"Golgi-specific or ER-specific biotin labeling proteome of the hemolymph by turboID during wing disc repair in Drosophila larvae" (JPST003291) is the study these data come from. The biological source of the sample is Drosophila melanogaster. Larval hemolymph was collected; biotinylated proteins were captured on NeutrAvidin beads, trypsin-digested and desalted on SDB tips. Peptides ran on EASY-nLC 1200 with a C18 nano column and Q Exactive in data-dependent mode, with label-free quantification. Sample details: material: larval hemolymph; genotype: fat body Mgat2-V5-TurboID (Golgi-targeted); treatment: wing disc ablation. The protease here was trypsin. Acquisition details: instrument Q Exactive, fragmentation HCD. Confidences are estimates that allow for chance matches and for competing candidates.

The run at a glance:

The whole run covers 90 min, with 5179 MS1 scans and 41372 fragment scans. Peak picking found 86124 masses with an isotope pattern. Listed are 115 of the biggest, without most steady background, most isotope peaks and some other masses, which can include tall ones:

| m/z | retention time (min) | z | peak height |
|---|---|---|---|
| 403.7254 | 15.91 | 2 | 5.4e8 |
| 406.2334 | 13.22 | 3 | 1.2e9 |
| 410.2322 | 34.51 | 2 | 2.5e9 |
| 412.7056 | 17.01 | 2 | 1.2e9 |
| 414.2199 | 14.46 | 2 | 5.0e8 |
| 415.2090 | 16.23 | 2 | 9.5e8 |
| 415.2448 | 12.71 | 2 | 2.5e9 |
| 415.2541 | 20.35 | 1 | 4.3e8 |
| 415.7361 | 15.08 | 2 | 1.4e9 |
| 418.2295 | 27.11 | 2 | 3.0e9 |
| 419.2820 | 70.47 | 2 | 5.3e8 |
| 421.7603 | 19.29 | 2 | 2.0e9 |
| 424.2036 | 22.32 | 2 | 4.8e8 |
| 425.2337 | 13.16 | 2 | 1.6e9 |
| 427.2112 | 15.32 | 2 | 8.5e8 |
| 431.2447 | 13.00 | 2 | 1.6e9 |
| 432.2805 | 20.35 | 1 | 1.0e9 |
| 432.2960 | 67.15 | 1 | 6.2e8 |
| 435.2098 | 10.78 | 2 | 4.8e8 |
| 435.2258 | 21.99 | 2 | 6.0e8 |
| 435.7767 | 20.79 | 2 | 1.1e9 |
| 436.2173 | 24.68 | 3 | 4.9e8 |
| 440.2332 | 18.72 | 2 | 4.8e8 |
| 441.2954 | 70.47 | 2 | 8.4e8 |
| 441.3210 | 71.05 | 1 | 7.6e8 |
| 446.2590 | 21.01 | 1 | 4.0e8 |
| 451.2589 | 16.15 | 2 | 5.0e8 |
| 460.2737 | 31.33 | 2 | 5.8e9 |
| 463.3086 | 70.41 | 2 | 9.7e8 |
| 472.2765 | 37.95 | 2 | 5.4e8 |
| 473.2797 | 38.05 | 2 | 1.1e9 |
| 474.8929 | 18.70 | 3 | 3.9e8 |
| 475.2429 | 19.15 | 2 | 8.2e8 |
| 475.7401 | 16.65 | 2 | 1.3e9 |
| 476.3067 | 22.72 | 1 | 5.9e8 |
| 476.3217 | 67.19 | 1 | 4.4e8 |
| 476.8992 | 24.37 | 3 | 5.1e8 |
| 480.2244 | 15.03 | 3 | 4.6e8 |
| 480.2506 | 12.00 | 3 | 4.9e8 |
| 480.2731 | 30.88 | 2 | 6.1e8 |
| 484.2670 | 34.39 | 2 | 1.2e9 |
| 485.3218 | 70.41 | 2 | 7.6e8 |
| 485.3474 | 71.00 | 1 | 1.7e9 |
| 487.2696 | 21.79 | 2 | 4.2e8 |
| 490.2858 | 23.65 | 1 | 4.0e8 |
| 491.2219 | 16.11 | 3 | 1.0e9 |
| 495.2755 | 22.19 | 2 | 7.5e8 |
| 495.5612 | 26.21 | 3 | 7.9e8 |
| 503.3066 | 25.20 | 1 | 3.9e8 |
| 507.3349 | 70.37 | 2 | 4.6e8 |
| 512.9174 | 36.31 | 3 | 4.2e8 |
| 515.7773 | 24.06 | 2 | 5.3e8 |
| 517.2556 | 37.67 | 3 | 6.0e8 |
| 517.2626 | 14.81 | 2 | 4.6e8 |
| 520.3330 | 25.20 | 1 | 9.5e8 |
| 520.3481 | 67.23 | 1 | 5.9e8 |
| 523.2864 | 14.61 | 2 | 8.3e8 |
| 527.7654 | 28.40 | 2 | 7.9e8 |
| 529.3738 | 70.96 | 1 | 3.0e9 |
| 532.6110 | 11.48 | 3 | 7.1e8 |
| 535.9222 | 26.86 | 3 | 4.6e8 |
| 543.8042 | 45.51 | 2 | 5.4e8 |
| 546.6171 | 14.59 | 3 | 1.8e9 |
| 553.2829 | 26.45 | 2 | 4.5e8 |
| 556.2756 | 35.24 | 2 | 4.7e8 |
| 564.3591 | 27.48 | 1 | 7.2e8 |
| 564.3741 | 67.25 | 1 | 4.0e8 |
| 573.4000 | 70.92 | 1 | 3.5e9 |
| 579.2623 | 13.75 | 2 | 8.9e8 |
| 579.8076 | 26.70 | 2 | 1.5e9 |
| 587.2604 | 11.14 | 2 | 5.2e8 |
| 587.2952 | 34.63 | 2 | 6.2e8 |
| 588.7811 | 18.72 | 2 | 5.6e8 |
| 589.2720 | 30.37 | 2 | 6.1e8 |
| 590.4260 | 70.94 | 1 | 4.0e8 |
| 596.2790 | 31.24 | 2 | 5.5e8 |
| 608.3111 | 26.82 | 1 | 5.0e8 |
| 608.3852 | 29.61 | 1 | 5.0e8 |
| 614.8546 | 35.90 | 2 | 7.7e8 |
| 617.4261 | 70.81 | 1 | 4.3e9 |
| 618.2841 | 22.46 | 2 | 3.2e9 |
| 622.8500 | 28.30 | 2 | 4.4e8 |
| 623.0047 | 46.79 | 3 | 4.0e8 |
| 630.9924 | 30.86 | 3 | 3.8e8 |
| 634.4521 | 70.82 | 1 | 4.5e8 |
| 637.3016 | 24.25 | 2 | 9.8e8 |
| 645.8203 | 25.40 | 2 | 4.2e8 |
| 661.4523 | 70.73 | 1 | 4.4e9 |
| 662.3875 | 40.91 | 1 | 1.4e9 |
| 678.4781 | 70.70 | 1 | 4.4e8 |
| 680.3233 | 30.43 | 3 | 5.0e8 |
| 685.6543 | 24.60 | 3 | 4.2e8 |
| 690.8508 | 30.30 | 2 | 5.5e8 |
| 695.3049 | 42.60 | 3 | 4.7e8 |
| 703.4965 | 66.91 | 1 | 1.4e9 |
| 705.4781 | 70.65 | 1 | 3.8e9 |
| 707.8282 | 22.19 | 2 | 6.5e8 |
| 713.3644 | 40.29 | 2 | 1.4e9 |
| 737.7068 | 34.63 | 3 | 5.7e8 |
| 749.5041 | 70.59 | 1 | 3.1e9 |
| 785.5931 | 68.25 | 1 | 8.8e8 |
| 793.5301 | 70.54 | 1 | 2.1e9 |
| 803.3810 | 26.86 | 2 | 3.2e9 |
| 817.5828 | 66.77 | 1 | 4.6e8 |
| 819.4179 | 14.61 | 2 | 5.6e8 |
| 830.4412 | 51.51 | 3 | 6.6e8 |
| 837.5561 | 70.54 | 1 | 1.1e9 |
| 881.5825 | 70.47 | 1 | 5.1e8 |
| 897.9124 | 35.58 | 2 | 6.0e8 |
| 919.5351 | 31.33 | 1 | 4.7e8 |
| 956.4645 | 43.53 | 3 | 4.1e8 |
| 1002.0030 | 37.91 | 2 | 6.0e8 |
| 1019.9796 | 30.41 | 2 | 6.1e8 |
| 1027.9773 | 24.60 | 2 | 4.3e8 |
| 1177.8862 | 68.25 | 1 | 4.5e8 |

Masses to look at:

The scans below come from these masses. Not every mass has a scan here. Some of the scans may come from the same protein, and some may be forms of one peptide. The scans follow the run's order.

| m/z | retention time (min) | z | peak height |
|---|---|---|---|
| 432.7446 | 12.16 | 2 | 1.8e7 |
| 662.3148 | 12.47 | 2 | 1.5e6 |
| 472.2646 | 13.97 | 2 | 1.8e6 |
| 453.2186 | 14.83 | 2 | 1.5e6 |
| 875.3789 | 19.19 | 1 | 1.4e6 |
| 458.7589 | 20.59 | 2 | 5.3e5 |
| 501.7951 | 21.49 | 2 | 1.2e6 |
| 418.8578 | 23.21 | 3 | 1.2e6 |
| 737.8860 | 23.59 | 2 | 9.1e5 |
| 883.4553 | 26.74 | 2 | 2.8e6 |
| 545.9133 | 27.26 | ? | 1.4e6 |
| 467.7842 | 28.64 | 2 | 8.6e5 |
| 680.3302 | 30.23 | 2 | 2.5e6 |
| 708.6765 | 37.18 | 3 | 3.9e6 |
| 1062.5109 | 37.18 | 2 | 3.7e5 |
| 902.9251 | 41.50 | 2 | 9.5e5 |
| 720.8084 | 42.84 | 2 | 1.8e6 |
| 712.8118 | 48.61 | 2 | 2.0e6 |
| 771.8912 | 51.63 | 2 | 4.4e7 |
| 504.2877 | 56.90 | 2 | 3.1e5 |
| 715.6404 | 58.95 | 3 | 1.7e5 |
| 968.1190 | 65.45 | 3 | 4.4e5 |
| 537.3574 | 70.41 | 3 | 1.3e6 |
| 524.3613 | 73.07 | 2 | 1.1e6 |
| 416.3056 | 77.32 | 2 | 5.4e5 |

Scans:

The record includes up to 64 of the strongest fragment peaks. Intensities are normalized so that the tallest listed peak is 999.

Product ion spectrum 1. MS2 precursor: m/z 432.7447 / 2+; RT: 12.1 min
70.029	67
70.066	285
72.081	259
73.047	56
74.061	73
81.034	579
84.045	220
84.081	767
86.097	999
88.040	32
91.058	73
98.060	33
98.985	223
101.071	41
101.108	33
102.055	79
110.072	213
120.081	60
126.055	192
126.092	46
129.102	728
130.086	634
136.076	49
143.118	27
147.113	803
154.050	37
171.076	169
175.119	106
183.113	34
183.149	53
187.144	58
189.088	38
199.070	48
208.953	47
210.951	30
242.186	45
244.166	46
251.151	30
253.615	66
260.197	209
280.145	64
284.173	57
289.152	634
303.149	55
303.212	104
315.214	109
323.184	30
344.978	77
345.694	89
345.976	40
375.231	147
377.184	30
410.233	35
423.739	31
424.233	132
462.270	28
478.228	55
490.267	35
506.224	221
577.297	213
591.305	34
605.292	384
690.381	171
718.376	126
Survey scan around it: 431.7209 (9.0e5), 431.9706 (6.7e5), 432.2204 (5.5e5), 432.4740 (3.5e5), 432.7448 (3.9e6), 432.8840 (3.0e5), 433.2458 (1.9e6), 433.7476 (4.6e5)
Annotation: immonium T 74.061, immonium K-NH3 84.081, immonium L/I 86.097, immonium D 88.040, a1 101.108, y1-H2O 129.102, y1-NH3 130.086, y1 147.113, b2 242.186, y2 260.197, b5++ 303.149, y3 375.231, p-H2O++ 423.739, p-NH3++ 424.233, a4 462.270, b4 490.267, a5 577.297, b5 605.292, a6 690.381, b6 718.376
Proposed sequence: KLTM[+15.9949]DLK
How sure: 50%
Other contenders: LKSEM[+15.9949]LK (30%)

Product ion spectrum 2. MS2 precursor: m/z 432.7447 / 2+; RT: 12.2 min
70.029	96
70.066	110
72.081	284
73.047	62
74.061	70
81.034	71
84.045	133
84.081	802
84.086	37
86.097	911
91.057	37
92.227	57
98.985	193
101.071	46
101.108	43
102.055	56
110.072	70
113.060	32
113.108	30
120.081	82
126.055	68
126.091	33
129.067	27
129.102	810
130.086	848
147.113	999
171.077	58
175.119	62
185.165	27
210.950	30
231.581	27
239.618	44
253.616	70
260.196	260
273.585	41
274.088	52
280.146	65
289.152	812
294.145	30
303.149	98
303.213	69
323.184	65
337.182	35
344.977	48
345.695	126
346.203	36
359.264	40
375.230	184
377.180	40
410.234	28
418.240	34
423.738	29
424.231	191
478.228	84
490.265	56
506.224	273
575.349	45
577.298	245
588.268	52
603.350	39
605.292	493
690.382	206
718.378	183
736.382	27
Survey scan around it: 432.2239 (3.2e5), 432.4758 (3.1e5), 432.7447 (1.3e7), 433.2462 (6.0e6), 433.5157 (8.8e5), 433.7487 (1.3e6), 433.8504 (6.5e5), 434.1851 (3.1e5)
Annotation: immonium T 74.061, immonium K-NH3 84.081, immonium L/I 86.097, a1 101.108, y1-H2O 129.102, y1-NH3 130.086, y1 147.113, y2 260.196, b5-H2O++ 294.145, b5++ 303.149, y3 375.230, p-H2O++ 423.738, p-NH3++ 424.231, b4 490.265, a5 577.298, b5-NH3 588.268, b5 605.292, a6 690.382, b6 718.378, y6 736.382
Proposed sequence: KLTM[+15.9949]DLK
How sure: 40%

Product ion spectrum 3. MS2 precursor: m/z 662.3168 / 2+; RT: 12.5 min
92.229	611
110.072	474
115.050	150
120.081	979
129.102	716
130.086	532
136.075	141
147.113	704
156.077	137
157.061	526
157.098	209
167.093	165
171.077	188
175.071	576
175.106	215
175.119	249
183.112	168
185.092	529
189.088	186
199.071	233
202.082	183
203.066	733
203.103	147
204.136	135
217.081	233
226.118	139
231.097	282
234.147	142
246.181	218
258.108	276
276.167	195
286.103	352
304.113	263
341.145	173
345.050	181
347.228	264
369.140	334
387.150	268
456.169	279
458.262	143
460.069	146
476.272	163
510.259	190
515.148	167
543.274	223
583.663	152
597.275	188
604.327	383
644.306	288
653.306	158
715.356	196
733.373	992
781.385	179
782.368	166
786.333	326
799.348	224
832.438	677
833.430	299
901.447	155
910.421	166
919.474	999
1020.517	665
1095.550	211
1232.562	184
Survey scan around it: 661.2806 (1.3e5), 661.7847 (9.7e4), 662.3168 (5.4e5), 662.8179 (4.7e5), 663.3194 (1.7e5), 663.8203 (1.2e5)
Annotation: y1-H2O 129.102, y1-NH3 130.086, y1 147.113, int. TS-H2O 171.077, a2 175.071, int. TT-CO 175.106, int. TT-H2O 185.092, int. TS 189.088, int. DT-H2O 199.071, b2 203.066, int. TT 203.103, int. DT 217.081, int. ET 231.097, y2 246.181, int. EQ 258.108, b3-H2O 286.103, b3 304.113, y3 347.228, b4-H2O 387.150, y4-H2O 458.262, y4 476.272, y5 604.327, p-H2O++ 653.306, y6-H2O 715.356, y6 733.373, y7 832.438, y8 919.474, y9 1020.517
Proposed sequence: SDTTSVEQETVK
How sure: 99%

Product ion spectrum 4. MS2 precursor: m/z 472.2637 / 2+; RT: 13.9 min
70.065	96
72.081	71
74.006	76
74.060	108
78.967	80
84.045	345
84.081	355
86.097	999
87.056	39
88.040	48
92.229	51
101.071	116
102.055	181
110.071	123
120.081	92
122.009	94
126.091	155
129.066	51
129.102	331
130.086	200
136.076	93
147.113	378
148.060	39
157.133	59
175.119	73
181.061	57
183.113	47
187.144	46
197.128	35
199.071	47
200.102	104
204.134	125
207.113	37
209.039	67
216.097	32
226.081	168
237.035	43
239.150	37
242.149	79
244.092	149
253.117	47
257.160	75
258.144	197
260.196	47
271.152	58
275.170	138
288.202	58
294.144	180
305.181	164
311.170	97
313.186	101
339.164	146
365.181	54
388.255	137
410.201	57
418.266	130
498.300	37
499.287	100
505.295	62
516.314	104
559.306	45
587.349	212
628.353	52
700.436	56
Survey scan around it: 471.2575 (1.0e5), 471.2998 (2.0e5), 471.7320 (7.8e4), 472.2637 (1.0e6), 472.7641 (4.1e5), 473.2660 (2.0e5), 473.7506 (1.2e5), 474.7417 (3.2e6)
Annotation: immonium E-H2O 84.045, immonium K-NH3 84.081, immonium L/I 86.097, immonium N 87.056, immonium Q 101.071, a1 102.055, y1-H2O 129.102, y1-NH3 130.086, y1 147.113, int. AQ 200.102, a2 216.097, b2-H2O 226.081, int. QI 242.149, b2 244.092, y2-H2O 257.160, y2-NH3 258.144, y2 275.170, int. LAQ 313.186, b3-H2O 339.164, y3 388.255, b4-H2O 410.201, y4-H2O 498.300, y4-NH3 499.287, y4 516.314, y5 587.349, y6 700.436
Proposed sequence: ENLAQIQK
How sure: 99%

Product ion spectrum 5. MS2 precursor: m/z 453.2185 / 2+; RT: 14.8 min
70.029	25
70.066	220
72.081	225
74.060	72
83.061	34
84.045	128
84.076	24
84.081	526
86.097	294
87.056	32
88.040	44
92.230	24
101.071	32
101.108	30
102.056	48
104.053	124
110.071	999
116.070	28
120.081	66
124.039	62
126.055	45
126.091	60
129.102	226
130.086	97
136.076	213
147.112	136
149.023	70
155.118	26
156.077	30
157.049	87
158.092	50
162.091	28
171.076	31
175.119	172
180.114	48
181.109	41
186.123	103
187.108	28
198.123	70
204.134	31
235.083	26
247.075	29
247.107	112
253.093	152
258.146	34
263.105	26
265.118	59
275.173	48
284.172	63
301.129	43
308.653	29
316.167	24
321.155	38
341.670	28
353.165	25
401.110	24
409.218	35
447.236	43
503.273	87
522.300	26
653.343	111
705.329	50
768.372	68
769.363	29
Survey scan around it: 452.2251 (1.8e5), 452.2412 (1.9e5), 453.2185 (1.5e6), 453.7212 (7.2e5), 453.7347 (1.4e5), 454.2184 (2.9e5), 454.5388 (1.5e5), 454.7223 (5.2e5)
Annotation: immonium L/I 86.097, immonium D 88.040, immonium M 104.053, immonium H 110.071, immonium Y 136.076, y1-NH3 158.092, y1 175.119, b2-H2O 235.083, b2 253.093, int. MLA 316.167, y2-NH3 321.155, y3 409.218, y4 522.300, y5 653.343, y6 768.372
Proposed sequence: HDMLAYR
How sure: 99%

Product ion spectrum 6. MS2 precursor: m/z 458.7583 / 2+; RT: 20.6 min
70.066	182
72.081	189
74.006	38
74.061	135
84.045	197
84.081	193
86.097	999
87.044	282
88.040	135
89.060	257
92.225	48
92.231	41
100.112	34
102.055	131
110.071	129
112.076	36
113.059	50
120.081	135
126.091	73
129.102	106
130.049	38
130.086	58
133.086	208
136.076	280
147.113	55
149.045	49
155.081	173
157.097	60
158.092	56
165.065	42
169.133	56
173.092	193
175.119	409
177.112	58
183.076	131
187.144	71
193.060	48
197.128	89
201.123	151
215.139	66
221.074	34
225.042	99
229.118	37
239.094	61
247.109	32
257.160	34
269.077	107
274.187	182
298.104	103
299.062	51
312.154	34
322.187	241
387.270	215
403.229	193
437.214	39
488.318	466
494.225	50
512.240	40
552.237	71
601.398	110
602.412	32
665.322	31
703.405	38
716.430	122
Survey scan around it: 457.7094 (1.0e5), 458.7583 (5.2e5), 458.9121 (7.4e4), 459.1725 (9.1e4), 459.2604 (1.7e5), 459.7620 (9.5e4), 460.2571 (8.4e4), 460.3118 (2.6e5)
Annotation: immonium V 72.081, immonium T 74.061, immonium E-H2O 84.045, immonium L/I 86.097, immonium D 88.040, a1 102.055, y1-NH3 158.092, a2 173.092, y1 175.119, b2-H2O 183.076, int. LT-CO 187.144, int. LT-H2O 197.128, int. DL-CO 201.123, int. LT 215.139, int. DL 229.118, y2-NH3 257.160, y2 274.187, b3-H2O 298.104, y3 387.270, y4 488.318, b5-H2O 512.240, y5 601.398, y6 716.430
Proposed sequence: EADLTIVR
How sure: 99%

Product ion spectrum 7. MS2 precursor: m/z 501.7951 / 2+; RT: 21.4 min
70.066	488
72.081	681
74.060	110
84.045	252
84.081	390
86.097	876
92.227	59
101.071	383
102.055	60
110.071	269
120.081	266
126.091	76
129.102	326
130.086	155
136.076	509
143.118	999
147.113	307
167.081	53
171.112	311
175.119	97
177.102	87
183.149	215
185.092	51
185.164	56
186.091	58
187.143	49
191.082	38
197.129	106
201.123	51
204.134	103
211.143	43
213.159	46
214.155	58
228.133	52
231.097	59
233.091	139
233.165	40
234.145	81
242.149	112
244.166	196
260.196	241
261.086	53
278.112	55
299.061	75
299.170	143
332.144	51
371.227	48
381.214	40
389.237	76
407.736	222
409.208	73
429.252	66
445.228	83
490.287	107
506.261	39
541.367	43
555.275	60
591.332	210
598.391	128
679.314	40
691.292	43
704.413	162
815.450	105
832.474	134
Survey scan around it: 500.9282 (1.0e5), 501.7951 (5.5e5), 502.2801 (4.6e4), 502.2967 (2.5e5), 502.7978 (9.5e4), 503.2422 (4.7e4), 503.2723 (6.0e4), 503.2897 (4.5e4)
Annotation: immonium V 72.081, immonium T 74.060, immonium E-H2O 84.045, immonium K-NH3 84.081, immonium L/I 86.097, immonium Q 101.071, immonium E 102.055, y1-H2O 129.102, y1-NH3 130.086, a2 143.118, y1 147.113, b2 171.112, int. QL-CO 214.155, int. VQ 228.133, int. TE 231.097, int. QL 242.149, y2 260.196, b3 299.170, int. TTE 332.144, y3-H2O 371.227, y3 389.237, y7-H2O++ 407.736, int. LTTE 445.228, y4 490.287, y5 591.332, y6 704.413, y7-NH3 815.450, y7 832.474
Proposed sequence: AVQLTTELK
How sure: 99%

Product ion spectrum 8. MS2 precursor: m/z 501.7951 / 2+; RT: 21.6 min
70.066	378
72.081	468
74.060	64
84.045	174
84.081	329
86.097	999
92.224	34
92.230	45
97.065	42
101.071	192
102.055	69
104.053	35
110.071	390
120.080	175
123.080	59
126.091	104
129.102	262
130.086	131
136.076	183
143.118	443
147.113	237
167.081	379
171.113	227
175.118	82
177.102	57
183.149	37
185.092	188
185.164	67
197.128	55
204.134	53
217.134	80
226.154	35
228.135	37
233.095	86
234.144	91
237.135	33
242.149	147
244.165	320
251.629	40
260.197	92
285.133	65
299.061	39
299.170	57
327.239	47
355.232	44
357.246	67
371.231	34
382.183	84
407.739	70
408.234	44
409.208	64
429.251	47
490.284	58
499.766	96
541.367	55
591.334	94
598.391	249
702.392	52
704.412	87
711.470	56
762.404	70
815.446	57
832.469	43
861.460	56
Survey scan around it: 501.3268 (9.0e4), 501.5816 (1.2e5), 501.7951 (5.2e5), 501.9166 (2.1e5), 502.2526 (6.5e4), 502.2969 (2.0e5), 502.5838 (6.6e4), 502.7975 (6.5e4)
Same precursor as scan 7 and at about the same time. Shared peaks include that scan's b2, b3, y1, y2, y4, y5, y6 and y7.
Annotation: immonium V 72.081, immonium T 74.060, immonium E-H2O 84.045, immonium K-NH3 84.081, immonium L/I 86.097, immonium Q 101.071, immonium E 102.055, y1-H2O 129.102, y1-NH3 130.086, a2 143.118, y1 147.113, b2 171.113, y4-NH3++ 237.135, y2 260.197, b3 299.170, y3-H2O 371.231, y7-H2O++ 407.739, y7-NH3++ 408.234, y4 490.284, y5 591.334, y6 704.412, y7-NH3 815.446, y7 832.469
Proposed sequence: AVQLTTELK
How sure: 99%

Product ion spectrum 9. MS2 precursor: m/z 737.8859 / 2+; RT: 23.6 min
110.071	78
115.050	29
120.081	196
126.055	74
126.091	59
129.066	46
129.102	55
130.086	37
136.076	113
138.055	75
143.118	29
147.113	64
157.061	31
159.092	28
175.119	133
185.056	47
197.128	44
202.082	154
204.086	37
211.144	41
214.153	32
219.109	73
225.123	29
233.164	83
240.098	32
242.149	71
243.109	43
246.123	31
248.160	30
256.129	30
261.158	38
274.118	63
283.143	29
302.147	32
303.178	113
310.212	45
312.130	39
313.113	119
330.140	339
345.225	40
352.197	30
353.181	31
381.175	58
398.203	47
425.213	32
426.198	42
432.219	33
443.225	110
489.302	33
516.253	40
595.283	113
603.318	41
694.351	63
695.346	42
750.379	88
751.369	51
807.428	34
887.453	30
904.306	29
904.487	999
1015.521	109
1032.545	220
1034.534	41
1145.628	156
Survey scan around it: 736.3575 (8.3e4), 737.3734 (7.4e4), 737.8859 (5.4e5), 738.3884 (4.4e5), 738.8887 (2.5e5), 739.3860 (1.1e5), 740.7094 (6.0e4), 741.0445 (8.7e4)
Annotation: immonium Y 136.076, y1 175.119, b2-NH3 185.056, b2 202.082, int. PI 211.144, int. QL-CO 214.153, int. QL 242.149, int. NQ 243.109, a3 302.147, y2 303.178, int. PIV 310.212, b3-H2O 312.130, b3-NH3 313.113, b3 330.140, b4-H2O 425.213, b4-NH3 426.198, y3 432.219, b4 443.225, y4 595.283, y5 694.351, y6 807.428, y7-NH3 887.453, y7 904.487, y8-NH3 1015.521, y8 1032.545, y9 1145.628
Proposed sequence: SNQLQPIVYEQR
How sure: 99%

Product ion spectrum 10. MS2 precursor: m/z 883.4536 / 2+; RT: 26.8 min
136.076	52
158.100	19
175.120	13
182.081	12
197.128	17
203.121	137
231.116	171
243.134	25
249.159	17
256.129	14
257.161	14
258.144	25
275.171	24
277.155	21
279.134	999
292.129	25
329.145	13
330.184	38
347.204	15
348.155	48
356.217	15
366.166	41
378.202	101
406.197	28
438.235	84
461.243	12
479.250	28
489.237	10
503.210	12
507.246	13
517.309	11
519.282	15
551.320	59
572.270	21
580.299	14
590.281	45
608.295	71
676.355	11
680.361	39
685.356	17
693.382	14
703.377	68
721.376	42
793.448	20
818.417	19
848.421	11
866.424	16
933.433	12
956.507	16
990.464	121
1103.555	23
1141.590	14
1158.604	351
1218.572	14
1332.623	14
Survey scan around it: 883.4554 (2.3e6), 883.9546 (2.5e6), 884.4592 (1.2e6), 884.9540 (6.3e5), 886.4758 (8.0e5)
Annotation: none made
Proposed sequence: none found

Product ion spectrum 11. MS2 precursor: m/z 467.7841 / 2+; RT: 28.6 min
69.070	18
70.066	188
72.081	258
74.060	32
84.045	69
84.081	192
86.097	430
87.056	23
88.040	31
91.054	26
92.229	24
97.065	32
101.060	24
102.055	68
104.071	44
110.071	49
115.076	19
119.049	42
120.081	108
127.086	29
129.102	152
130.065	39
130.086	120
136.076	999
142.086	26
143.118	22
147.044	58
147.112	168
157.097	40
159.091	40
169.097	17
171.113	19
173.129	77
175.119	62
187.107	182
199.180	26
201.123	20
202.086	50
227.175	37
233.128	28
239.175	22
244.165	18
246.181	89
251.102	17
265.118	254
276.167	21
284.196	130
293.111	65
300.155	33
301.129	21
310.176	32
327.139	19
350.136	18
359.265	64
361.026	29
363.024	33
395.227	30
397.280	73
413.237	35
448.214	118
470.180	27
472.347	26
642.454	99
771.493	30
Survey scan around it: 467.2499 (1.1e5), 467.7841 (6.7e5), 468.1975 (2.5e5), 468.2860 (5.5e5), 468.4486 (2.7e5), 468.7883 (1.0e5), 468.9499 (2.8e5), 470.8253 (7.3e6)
Annotation: immonium V 72.081, immonium E-H2O 84.045, immonium K-NH3 84.081, immonium L/I 86.097, immonium E 102.055, y1-H2O 129.102, y1-NH3 130.086, immonium Y 136.076, int. GI-CO 143.118, y1 147.112, int. GI 171.113, int. II-CO 199.180, int. II 227.175, y2 246.181, a2 265.118, int. GII 284.196, b2 293.111, int. EGI 300.155, b3 350.136, y3 359.265, int. GIIL 397.280, int. EGII 413.237, y4 472.347, y6 642.454, y7 771.493
Proposed sequence: YEGIILVK
How sure: 99%

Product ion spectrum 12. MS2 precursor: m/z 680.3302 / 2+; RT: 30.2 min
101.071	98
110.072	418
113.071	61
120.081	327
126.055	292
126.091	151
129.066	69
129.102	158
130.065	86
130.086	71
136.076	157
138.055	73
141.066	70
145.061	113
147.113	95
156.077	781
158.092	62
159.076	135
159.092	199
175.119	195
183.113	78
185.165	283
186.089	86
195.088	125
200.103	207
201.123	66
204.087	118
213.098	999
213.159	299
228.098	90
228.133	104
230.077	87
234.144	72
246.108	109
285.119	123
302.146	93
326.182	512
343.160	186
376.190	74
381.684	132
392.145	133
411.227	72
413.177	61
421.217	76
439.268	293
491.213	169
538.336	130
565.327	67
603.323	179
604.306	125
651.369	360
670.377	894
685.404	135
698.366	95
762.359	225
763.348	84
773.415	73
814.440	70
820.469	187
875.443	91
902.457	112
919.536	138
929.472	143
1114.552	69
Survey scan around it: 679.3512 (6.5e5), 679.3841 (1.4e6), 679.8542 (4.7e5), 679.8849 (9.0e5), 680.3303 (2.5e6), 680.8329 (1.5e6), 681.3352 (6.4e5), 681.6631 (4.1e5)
Annotation: immonium Q 101.071, immonium H 110.072, immonium F 120.081, b2 145.061, y1 156.077, y2-H2O 195.088, y2 213.098, b3-H2O 228.098, b3 246.108, b4-H2O 285.119, y3 326.182, int. DEF 392.145, b5-H2O 413.177, y4 439.268, int. DEFV 491.213, y5 538.336, y6 685.404, y7 814.440, y8 929.472, y10 1114.552
Proposed sequence: SGTGQDEFVIIGH
How sure: 99%

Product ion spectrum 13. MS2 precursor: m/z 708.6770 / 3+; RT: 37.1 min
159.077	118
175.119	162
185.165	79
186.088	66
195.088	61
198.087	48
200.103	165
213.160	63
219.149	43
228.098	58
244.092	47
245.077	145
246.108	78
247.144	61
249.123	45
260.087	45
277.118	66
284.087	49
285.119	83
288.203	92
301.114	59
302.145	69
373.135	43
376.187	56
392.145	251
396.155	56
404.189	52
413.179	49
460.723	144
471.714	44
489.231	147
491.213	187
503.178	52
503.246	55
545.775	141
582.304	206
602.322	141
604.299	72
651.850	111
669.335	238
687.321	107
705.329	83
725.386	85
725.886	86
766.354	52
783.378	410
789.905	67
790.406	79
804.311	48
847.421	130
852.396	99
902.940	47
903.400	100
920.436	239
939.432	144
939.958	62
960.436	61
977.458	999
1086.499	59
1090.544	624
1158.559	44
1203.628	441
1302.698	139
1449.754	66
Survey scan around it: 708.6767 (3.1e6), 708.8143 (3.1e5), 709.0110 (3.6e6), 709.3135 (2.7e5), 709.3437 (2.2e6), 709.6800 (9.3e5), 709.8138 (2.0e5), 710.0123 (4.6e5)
Relative to scan 12, the neutral mass is about 764.36 Da heavier. Recurring here: that scan's b3. Shifted by that mass: that scan's y1 to 920.436 (y7 here), y2 to 977.458 (y8 here), y3 to 1090.544 (y9 here), y4 to 1203.628 (y10 here), y5 to 1302.698 (y11 here).
Annotation: int. GT 159.077, y1 175.119, int. VI-CO 185.165, int. GQ 186.088, int. GH 195.088, int. VI 213.160, int. FV-CO 219.149, b3-H2O 228.098, int. QD 244.092, int. DE 245.077, b3 246.108, int. FV 247.144, int. EF-CO 249.123, int. EF 277.118, b4-H2O 285.119, int. GQD 301.114, int. QDE 373.135, int. EFV 376.187, int. DEF 392.145, b5-H2O 413.179, y7++ 460.723, y8++ 489.231, int. DEFV 491.213, y9++ 545.775, y4 582.304, y10++ 602.322, y11++ 651.850, y5 669.335, y12++ 725.386, y12++ isotope 725.886, y6-NH3 766.354, y6 783.378, y13++ 789.905, y13++ isotope 790.406, b8-H2O 804.311, y14++ 847.421, y15-NH3++ 902.940, y7 920.436, y16++ 939.958, y8-NH3 960.436, y8 977.458, y9 1090.544, y10 1203.628, y11 1302.698, y12 1449.754
Proposed sequence: SGTGQDEFVIIGHNSPFYR
How sure: 99%

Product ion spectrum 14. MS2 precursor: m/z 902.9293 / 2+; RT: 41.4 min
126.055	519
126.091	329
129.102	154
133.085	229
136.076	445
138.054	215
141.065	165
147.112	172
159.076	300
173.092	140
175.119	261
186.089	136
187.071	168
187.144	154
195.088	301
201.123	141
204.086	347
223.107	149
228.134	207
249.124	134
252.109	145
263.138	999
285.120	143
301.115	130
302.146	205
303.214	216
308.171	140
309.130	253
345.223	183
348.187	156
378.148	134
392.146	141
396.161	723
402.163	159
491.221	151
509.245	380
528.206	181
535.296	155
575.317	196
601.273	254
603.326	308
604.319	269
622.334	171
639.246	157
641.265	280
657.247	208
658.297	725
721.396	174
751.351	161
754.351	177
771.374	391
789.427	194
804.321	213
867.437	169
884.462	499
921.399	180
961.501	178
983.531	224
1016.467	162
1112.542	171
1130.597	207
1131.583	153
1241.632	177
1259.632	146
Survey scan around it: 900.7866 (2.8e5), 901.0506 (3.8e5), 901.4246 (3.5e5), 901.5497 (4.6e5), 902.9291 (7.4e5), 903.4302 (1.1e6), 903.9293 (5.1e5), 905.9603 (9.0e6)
Relative to scan 13, the neutral mass is about 319.17 Da lighter. Moved by the same mass: scan 13's y4 to 263.138 (y2 here), y7 to 601.273 (y5 here), y8 to 658.297 (y6 here), y9 to 771.374 (y7 here), y10 to 884.462 (y8 here).
Annotation: y2 263.138, b4-H2O 285.120, int. GQD 301.115, int. IGH 308.171, int. GHN 309.130, int. DEF 392.146, int. GHNS 396.161, int. TGQD 402.163, b6-H2O 528.206, y5 601.273, y6-NH3 641.265, b7-H2O 657.247, y6 658.297, y7-NH3 754.351, y7 771.374, b8-H2O 804.321, y8-NH3 867.437, y8 884.462, b9 921.399, y9 983.531, b10-H2O 1016.467, y10 1130.597, y11-H2O 1241.632, y11 1259.632
Proposed sequence: SGTGQDEFVIIGHNSPF
How sure: 99%

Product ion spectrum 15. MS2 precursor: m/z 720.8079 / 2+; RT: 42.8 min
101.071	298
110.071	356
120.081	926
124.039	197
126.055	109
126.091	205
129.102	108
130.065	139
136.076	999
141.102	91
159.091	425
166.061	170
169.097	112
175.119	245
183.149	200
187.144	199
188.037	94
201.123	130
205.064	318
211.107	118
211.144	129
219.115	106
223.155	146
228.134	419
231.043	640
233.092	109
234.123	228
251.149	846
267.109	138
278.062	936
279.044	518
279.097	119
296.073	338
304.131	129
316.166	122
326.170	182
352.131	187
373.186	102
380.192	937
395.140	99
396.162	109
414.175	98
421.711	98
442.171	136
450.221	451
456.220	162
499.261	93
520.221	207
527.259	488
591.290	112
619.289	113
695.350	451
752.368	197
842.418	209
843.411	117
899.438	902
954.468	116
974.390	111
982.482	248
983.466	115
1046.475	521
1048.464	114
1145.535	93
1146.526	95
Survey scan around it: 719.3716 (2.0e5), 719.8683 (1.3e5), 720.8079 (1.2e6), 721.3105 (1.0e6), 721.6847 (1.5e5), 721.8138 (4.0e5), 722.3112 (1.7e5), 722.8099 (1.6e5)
Annotation: immonium Q 101.071, immonium H 110.071, immonium F 120.081, int. PA-CO 141.102, int. PA 169.097, int. GM[+15.9949] 205.064, a2 223.155, int. VQ 228.134, b2 251.149, int. HE 267.109, y2-H2O 278.062, y2-NH3 279.044, y2 296.073, int. GM[+15.9949]V 304.131, int. FPA 316.166, int. FGM[+15.9949] 352.131, int. PAFG 373.186, b3 380.192, y3 395.140, int. HEF-H2O 396.162, int. HEF 414.175, b7++ 421.711, b8++ 450.221, int. PAFGM[+15.9949] 520.221, b4 527.259, int. PAFGM[+15.9949]V 619.289, b6 695.350, b7 842.418, b8 899.438, b9-CH4SO 982.482, b9 1046.475, b10 1145.535
Proposed sequence: LHEFPAFGM[+15.9949]VQC[+45.9877]
How sure: 90%

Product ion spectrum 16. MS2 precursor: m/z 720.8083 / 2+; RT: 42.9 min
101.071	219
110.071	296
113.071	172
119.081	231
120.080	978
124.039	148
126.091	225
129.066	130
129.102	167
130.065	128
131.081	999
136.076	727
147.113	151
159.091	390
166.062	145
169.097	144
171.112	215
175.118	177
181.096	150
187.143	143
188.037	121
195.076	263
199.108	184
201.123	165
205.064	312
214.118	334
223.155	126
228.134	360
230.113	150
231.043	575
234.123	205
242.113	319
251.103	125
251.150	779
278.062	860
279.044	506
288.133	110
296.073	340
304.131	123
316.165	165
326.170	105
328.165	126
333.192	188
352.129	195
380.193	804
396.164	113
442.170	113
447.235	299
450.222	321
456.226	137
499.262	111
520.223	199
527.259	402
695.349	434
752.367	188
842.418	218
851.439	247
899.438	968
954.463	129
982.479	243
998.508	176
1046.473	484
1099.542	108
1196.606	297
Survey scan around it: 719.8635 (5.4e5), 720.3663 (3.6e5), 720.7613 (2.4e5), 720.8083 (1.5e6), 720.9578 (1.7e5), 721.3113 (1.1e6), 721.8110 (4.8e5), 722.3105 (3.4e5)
The same precursor as scan 15 and at about the same time. Recurring here: scan 15's b3, b4, b6, b7, b8, b8++, b9 and y2.
Annotation: immonium Q 101.071, immonium H 110.071, immonium F 120.080, a2 223.155, b2 251.150, y2-H2O 278.062, y2-NH3 279.044, y2 296.073, int. GM[+15.9949]V 304.131, int. FPA 316.165, int. FGM[+15.9949] 352.129, b3 380.193, b8++ 450.222, a4 499.262, int. PAFGM[+15.9949] 520.223, b4 527.259, b6 695.349, b7 842.418, b8 899.438, b9-CH4SO 982.479, b9 1046.473
Proposed sequence: LHEFPAFGM[+15.9949]VQC[+45.9877]
How sure: 90%

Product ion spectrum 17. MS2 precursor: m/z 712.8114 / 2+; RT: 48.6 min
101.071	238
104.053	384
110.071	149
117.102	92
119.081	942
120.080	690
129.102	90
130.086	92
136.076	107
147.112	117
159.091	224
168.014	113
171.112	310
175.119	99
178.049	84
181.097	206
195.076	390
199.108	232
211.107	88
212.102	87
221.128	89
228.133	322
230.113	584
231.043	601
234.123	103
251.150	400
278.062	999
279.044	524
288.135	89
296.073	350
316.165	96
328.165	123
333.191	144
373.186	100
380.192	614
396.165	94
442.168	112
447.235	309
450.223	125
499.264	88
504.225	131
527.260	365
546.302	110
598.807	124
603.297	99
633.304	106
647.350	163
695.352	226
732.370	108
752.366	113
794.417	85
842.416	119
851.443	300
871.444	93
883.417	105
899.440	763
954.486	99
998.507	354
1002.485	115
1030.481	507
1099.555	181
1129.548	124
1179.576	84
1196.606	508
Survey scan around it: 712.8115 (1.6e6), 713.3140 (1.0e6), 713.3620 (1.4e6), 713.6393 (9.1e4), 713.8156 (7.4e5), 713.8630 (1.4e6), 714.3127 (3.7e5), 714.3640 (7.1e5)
Against scan 15, the neutral mass is about 15.99 Da lighter. Recurring here: scan 15's b2, b3, b4, b6, b7, b8, b8++ and y2. Shifted by that mass: that scan's b9 to 1030.481, b10 to 1129.548.
Annotation: immonium Q 101.071, immonium M 104.053, immonium H 110.071, immonium F 120.080, y1 168.014, b2 251.150, y2-H2O 278.062, y2-NH3 279.044, int. GMV 288.135, y2 296.073, int. FPA 316.165, int. PAFG 373.186, b3 380.192, b8++ 450.223, a4 499.264, int. PAFGM 504.225, b4 527.260, int. PAFGMV 603.297, b6 695.352, b7 842.416, a8 871.444, b8 899.440, a9 1002.485, b9 1030.481, b10 1129.548
Proposed sequence: LHEFPAFGMVQC[+45.9877]
How sure: 90%

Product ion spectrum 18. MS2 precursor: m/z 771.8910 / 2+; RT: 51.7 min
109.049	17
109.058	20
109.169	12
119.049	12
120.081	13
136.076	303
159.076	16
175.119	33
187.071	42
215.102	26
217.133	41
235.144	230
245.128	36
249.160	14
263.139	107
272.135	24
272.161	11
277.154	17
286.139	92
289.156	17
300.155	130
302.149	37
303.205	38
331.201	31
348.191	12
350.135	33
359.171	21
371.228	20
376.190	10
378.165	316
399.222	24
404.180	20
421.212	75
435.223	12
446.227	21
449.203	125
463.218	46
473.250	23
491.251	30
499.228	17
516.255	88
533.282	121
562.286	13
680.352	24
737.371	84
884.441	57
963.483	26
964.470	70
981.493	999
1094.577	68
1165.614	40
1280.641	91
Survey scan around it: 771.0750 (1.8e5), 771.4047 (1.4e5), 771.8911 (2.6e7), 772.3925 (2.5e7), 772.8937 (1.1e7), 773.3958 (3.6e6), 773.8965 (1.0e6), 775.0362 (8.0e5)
Annotation: none made
Proposed sequence: none found

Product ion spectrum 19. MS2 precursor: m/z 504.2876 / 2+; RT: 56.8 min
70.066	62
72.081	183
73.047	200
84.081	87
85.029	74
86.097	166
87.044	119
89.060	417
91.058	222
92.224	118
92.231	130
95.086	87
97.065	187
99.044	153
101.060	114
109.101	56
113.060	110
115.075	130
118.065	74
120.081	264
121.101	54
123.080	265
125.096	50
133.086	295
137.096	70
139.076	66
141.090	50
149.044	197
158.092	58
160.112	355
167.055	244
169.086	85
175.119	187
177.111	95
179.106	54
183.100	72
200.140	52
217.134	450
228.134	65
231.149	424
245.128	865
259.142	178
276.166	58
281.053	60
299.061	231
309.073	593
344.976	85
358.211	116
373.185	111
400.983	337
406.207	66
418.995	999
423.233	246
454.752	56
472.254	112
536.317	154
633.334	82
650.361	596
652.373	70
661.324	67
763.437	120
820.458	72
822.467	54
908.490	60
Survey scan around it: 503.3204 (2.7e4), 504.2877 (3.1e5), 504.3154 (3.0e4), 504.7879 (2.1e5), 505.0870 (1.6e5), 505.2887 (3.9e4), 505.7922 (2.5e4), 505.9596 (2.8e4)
Annotation: immonium L/I 86.097, immonium F 120.081, y1-NH3 158.092, y1 175.119, a2 217.134, b2 245.128, b3 358.211, b4 472.254, y4 536.317, y5-NH3 633.334, y5 650.361, y6 763.437
Proposed sequence: IMLNFTLR
How sure: 45%

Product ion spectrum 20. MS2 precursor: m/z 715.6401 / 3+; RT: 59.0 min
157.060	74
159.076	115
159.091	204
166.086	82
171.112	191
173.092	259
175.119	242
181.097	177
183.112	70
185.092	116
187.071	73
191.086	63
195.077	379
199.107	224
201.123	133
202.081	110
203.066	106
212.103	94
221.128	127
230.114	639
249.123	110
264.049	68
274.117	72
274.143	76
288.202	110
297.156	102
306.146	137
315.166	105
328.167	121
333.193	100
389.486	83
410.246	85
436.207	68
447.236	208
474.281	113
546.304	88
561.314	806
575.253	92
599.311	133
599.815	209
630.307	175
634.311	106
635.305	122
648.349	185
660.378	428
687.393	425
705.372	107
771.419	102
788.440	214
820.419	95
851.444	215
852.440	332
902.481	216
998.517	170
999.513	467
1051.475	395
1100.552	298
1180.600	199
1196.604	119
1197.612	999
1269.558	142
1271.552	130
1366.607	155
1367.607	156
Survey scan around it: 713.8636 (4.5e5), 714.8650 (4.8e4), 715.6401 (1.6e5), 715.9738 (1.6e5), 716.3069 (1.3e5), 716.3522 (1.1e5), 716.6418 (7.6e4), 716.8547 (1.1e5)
Annotation: immonium W 159.091, y1 175.119, b2 203.066, y2 288.202, int. LSN-H2O 297.156, int. LSN 315.166, y3 474.281, y4 561.314, b6 630.307, y5 660.378, y6-NH3 771.419, y6 788.440, y7 902.481, y8 1051.475, y10 1269.558, y11 1366.607, y11 isotope 1367.607
Proposed sequence: SDLSNLC[+45.9877]PSMC[+45.9877]NQVSWLR
How sure: 90%

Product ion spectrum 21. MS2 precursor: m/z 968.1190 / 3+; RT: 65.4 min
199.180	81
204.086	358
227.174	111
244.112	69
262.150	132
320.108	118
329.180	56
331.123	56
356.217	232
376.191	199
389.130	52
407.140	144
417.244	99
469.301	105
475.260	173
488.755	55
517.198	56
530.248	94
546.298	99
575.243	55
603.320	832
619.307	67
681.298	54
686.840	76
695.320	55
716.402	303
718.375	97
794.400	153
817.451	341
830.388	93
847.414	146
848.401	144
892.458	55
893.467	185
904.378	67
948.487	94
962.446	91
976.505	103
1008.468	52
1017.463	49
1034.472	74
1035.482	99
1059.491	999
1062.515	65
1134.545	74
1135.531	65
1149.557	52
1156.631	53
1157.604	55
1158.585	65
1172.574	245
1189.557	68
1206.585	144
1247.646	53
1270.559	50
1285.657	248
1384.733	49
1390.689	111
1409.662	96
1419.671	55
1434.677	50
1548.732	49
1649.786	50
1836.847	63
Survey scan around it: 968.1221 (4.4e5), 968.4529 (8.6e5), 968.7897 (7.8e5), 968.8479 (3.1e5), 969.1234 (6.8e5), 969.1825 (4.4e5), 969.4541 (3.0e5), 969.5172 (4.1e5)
Annotation: none made
Proposed sequence: unknown

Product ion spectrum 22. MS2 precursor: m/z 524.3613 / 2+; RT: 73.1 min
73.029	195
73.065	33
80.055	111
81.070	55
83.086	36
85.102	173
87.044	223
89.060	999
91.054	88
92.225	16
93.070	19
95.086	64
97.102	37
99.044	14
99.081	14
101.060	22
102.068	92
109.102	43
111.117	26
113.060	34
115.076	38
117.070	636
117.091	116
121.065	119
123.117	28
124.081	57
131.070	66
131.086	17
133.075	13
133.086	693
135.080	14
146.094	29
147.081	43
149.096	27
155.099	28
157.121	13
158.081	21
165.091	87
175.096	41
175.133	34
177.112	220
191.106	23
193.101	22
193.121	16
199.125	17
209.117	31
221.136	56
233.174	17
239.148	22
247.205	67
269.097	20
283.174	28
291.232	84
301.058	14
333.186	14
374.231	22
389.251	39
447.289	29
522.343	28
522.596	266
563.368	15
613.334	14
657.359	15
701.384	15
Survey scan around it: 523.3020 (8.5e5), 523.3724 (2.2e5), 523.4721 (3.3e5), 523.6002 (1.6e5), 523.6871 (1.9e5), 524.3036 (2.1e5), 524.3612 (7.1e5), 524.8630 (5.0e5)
Annotation: none made
Proposed sequence: no peptide assigned

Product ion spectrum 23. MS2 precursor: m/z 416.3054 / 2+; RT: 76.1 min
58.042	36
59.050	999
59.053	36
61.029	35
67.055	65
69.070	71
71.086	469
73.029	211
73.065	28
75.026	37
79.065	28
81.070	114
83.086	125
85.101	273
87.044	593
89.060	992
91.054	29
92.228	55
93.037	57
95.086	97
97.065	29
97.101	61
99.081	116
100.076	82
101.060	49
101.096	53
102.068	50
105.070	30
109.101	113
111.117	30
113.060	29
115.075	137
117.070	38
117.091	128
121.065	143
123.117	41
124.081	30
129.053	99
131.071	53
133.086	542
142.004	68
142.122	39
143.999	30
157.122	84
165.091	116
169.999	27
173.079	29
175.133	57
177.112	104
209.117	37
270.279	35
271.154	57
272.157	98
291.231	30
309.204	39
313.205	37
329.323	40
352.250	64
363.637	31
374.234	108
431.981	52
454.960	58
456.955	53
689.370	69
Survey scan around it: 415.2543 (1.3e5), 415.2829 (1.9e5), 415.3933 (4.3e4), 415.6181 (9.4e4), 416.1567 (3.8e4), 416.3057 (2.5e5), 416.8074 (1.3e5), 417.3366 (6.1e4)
Annotation: none made
Proposed sequence: no confident match

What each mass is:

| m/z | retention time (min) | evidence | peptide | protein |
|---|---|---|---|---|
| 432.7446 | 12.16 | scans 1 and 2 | KLTM[+15.9949]DLK (uncertain) | Tep4, if the peptide is right |
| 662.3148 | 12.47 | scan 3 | SDTTSVEQETVK | LP08340p (A9UNH0) |
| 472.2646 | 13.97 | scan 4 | ENLAQIQK | Obp99a |
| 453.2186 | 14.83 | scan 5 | HDMLAYR | Obp99a |
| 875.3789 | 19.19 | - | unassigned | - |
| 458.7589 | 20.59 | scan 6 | EADLTIVR | LP08340p (A9UNH0) |
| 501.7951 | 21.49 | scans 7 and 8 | AVQLTTELK | LP08340p (A9UNH0) |
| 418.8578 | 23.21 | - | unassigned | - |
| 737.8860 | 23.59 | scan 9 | SNQLQPIVYEQR | LP08340p (A9UNH0) |
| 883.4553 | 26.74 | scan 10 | unassigned | - |
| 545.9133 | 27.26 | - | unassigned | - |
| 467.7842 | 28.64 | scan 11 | YEGIILVK | LP08340p (A9UNH0) |
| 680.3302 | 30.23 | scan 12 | SGTGQDEFVIIGH | GH20802p (Q9W3L4) |
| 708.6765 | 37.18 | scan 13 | SGTGQDEFVIIGHNSPFYR | GH20802p (Q9W3L4) |
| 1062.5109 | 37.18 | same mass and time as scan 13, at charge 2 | SGTGQDEFVIIGHNSPFYR | GH20802p (Q9W3L4) |
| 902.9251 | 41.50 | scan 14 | SGTGQDEFVIIGHNSPF | GH20802p (Q9W3L4) |
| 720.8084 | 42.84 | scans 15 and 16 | LHEFPAFGM[+15.9949]VQC[+45.9877] | GH20802p (Q9W3L4) |
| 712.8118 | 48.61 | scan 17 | LHEFPAFGMVQC[+45.9877] | GH20802p (Q9W3L4) |
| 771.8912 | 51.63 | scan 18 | unassigned | - |
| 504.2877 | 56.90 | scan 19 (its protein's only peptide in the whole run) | IMLNFTLR (only a guess) | IP05996p (C6TP91), if the peptide is right (rests on one peptide) |
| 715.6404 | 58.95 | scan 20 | SDLSNLC[+45.9877]PSMC[+45.9877]NQVSWLR | GH20802p (Q9W3L4) |
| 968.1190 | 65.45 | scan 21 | unassigned | - |
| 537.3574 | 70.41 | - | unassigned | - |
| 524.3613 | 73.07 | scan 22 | unassigned | - |
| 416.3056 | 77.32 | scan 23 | unassigned | - |

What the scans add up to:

- Scans 3, 6, 7, 8, 9 and 11: 5 peptides of LP08340p (A9UNH0). These scans cover residues 120-127, 430-437, 446-457, 562-573 and 612-620 of its 642 residues.
- Scans 4 and 5: 2 peptides of General odorant-binding protein 99a (Obp99a, Q9VAJ4). These scans cover residues 24-30 and 129-136 of its 142 residues.
- Scans 12, 13, 14, 15, 16, 17 and 20: 5 peptides of GH20802p (Dmel\CG2233, Q9W3L4). These scans cover residues 327-363 and 370-381 of its 414 residues.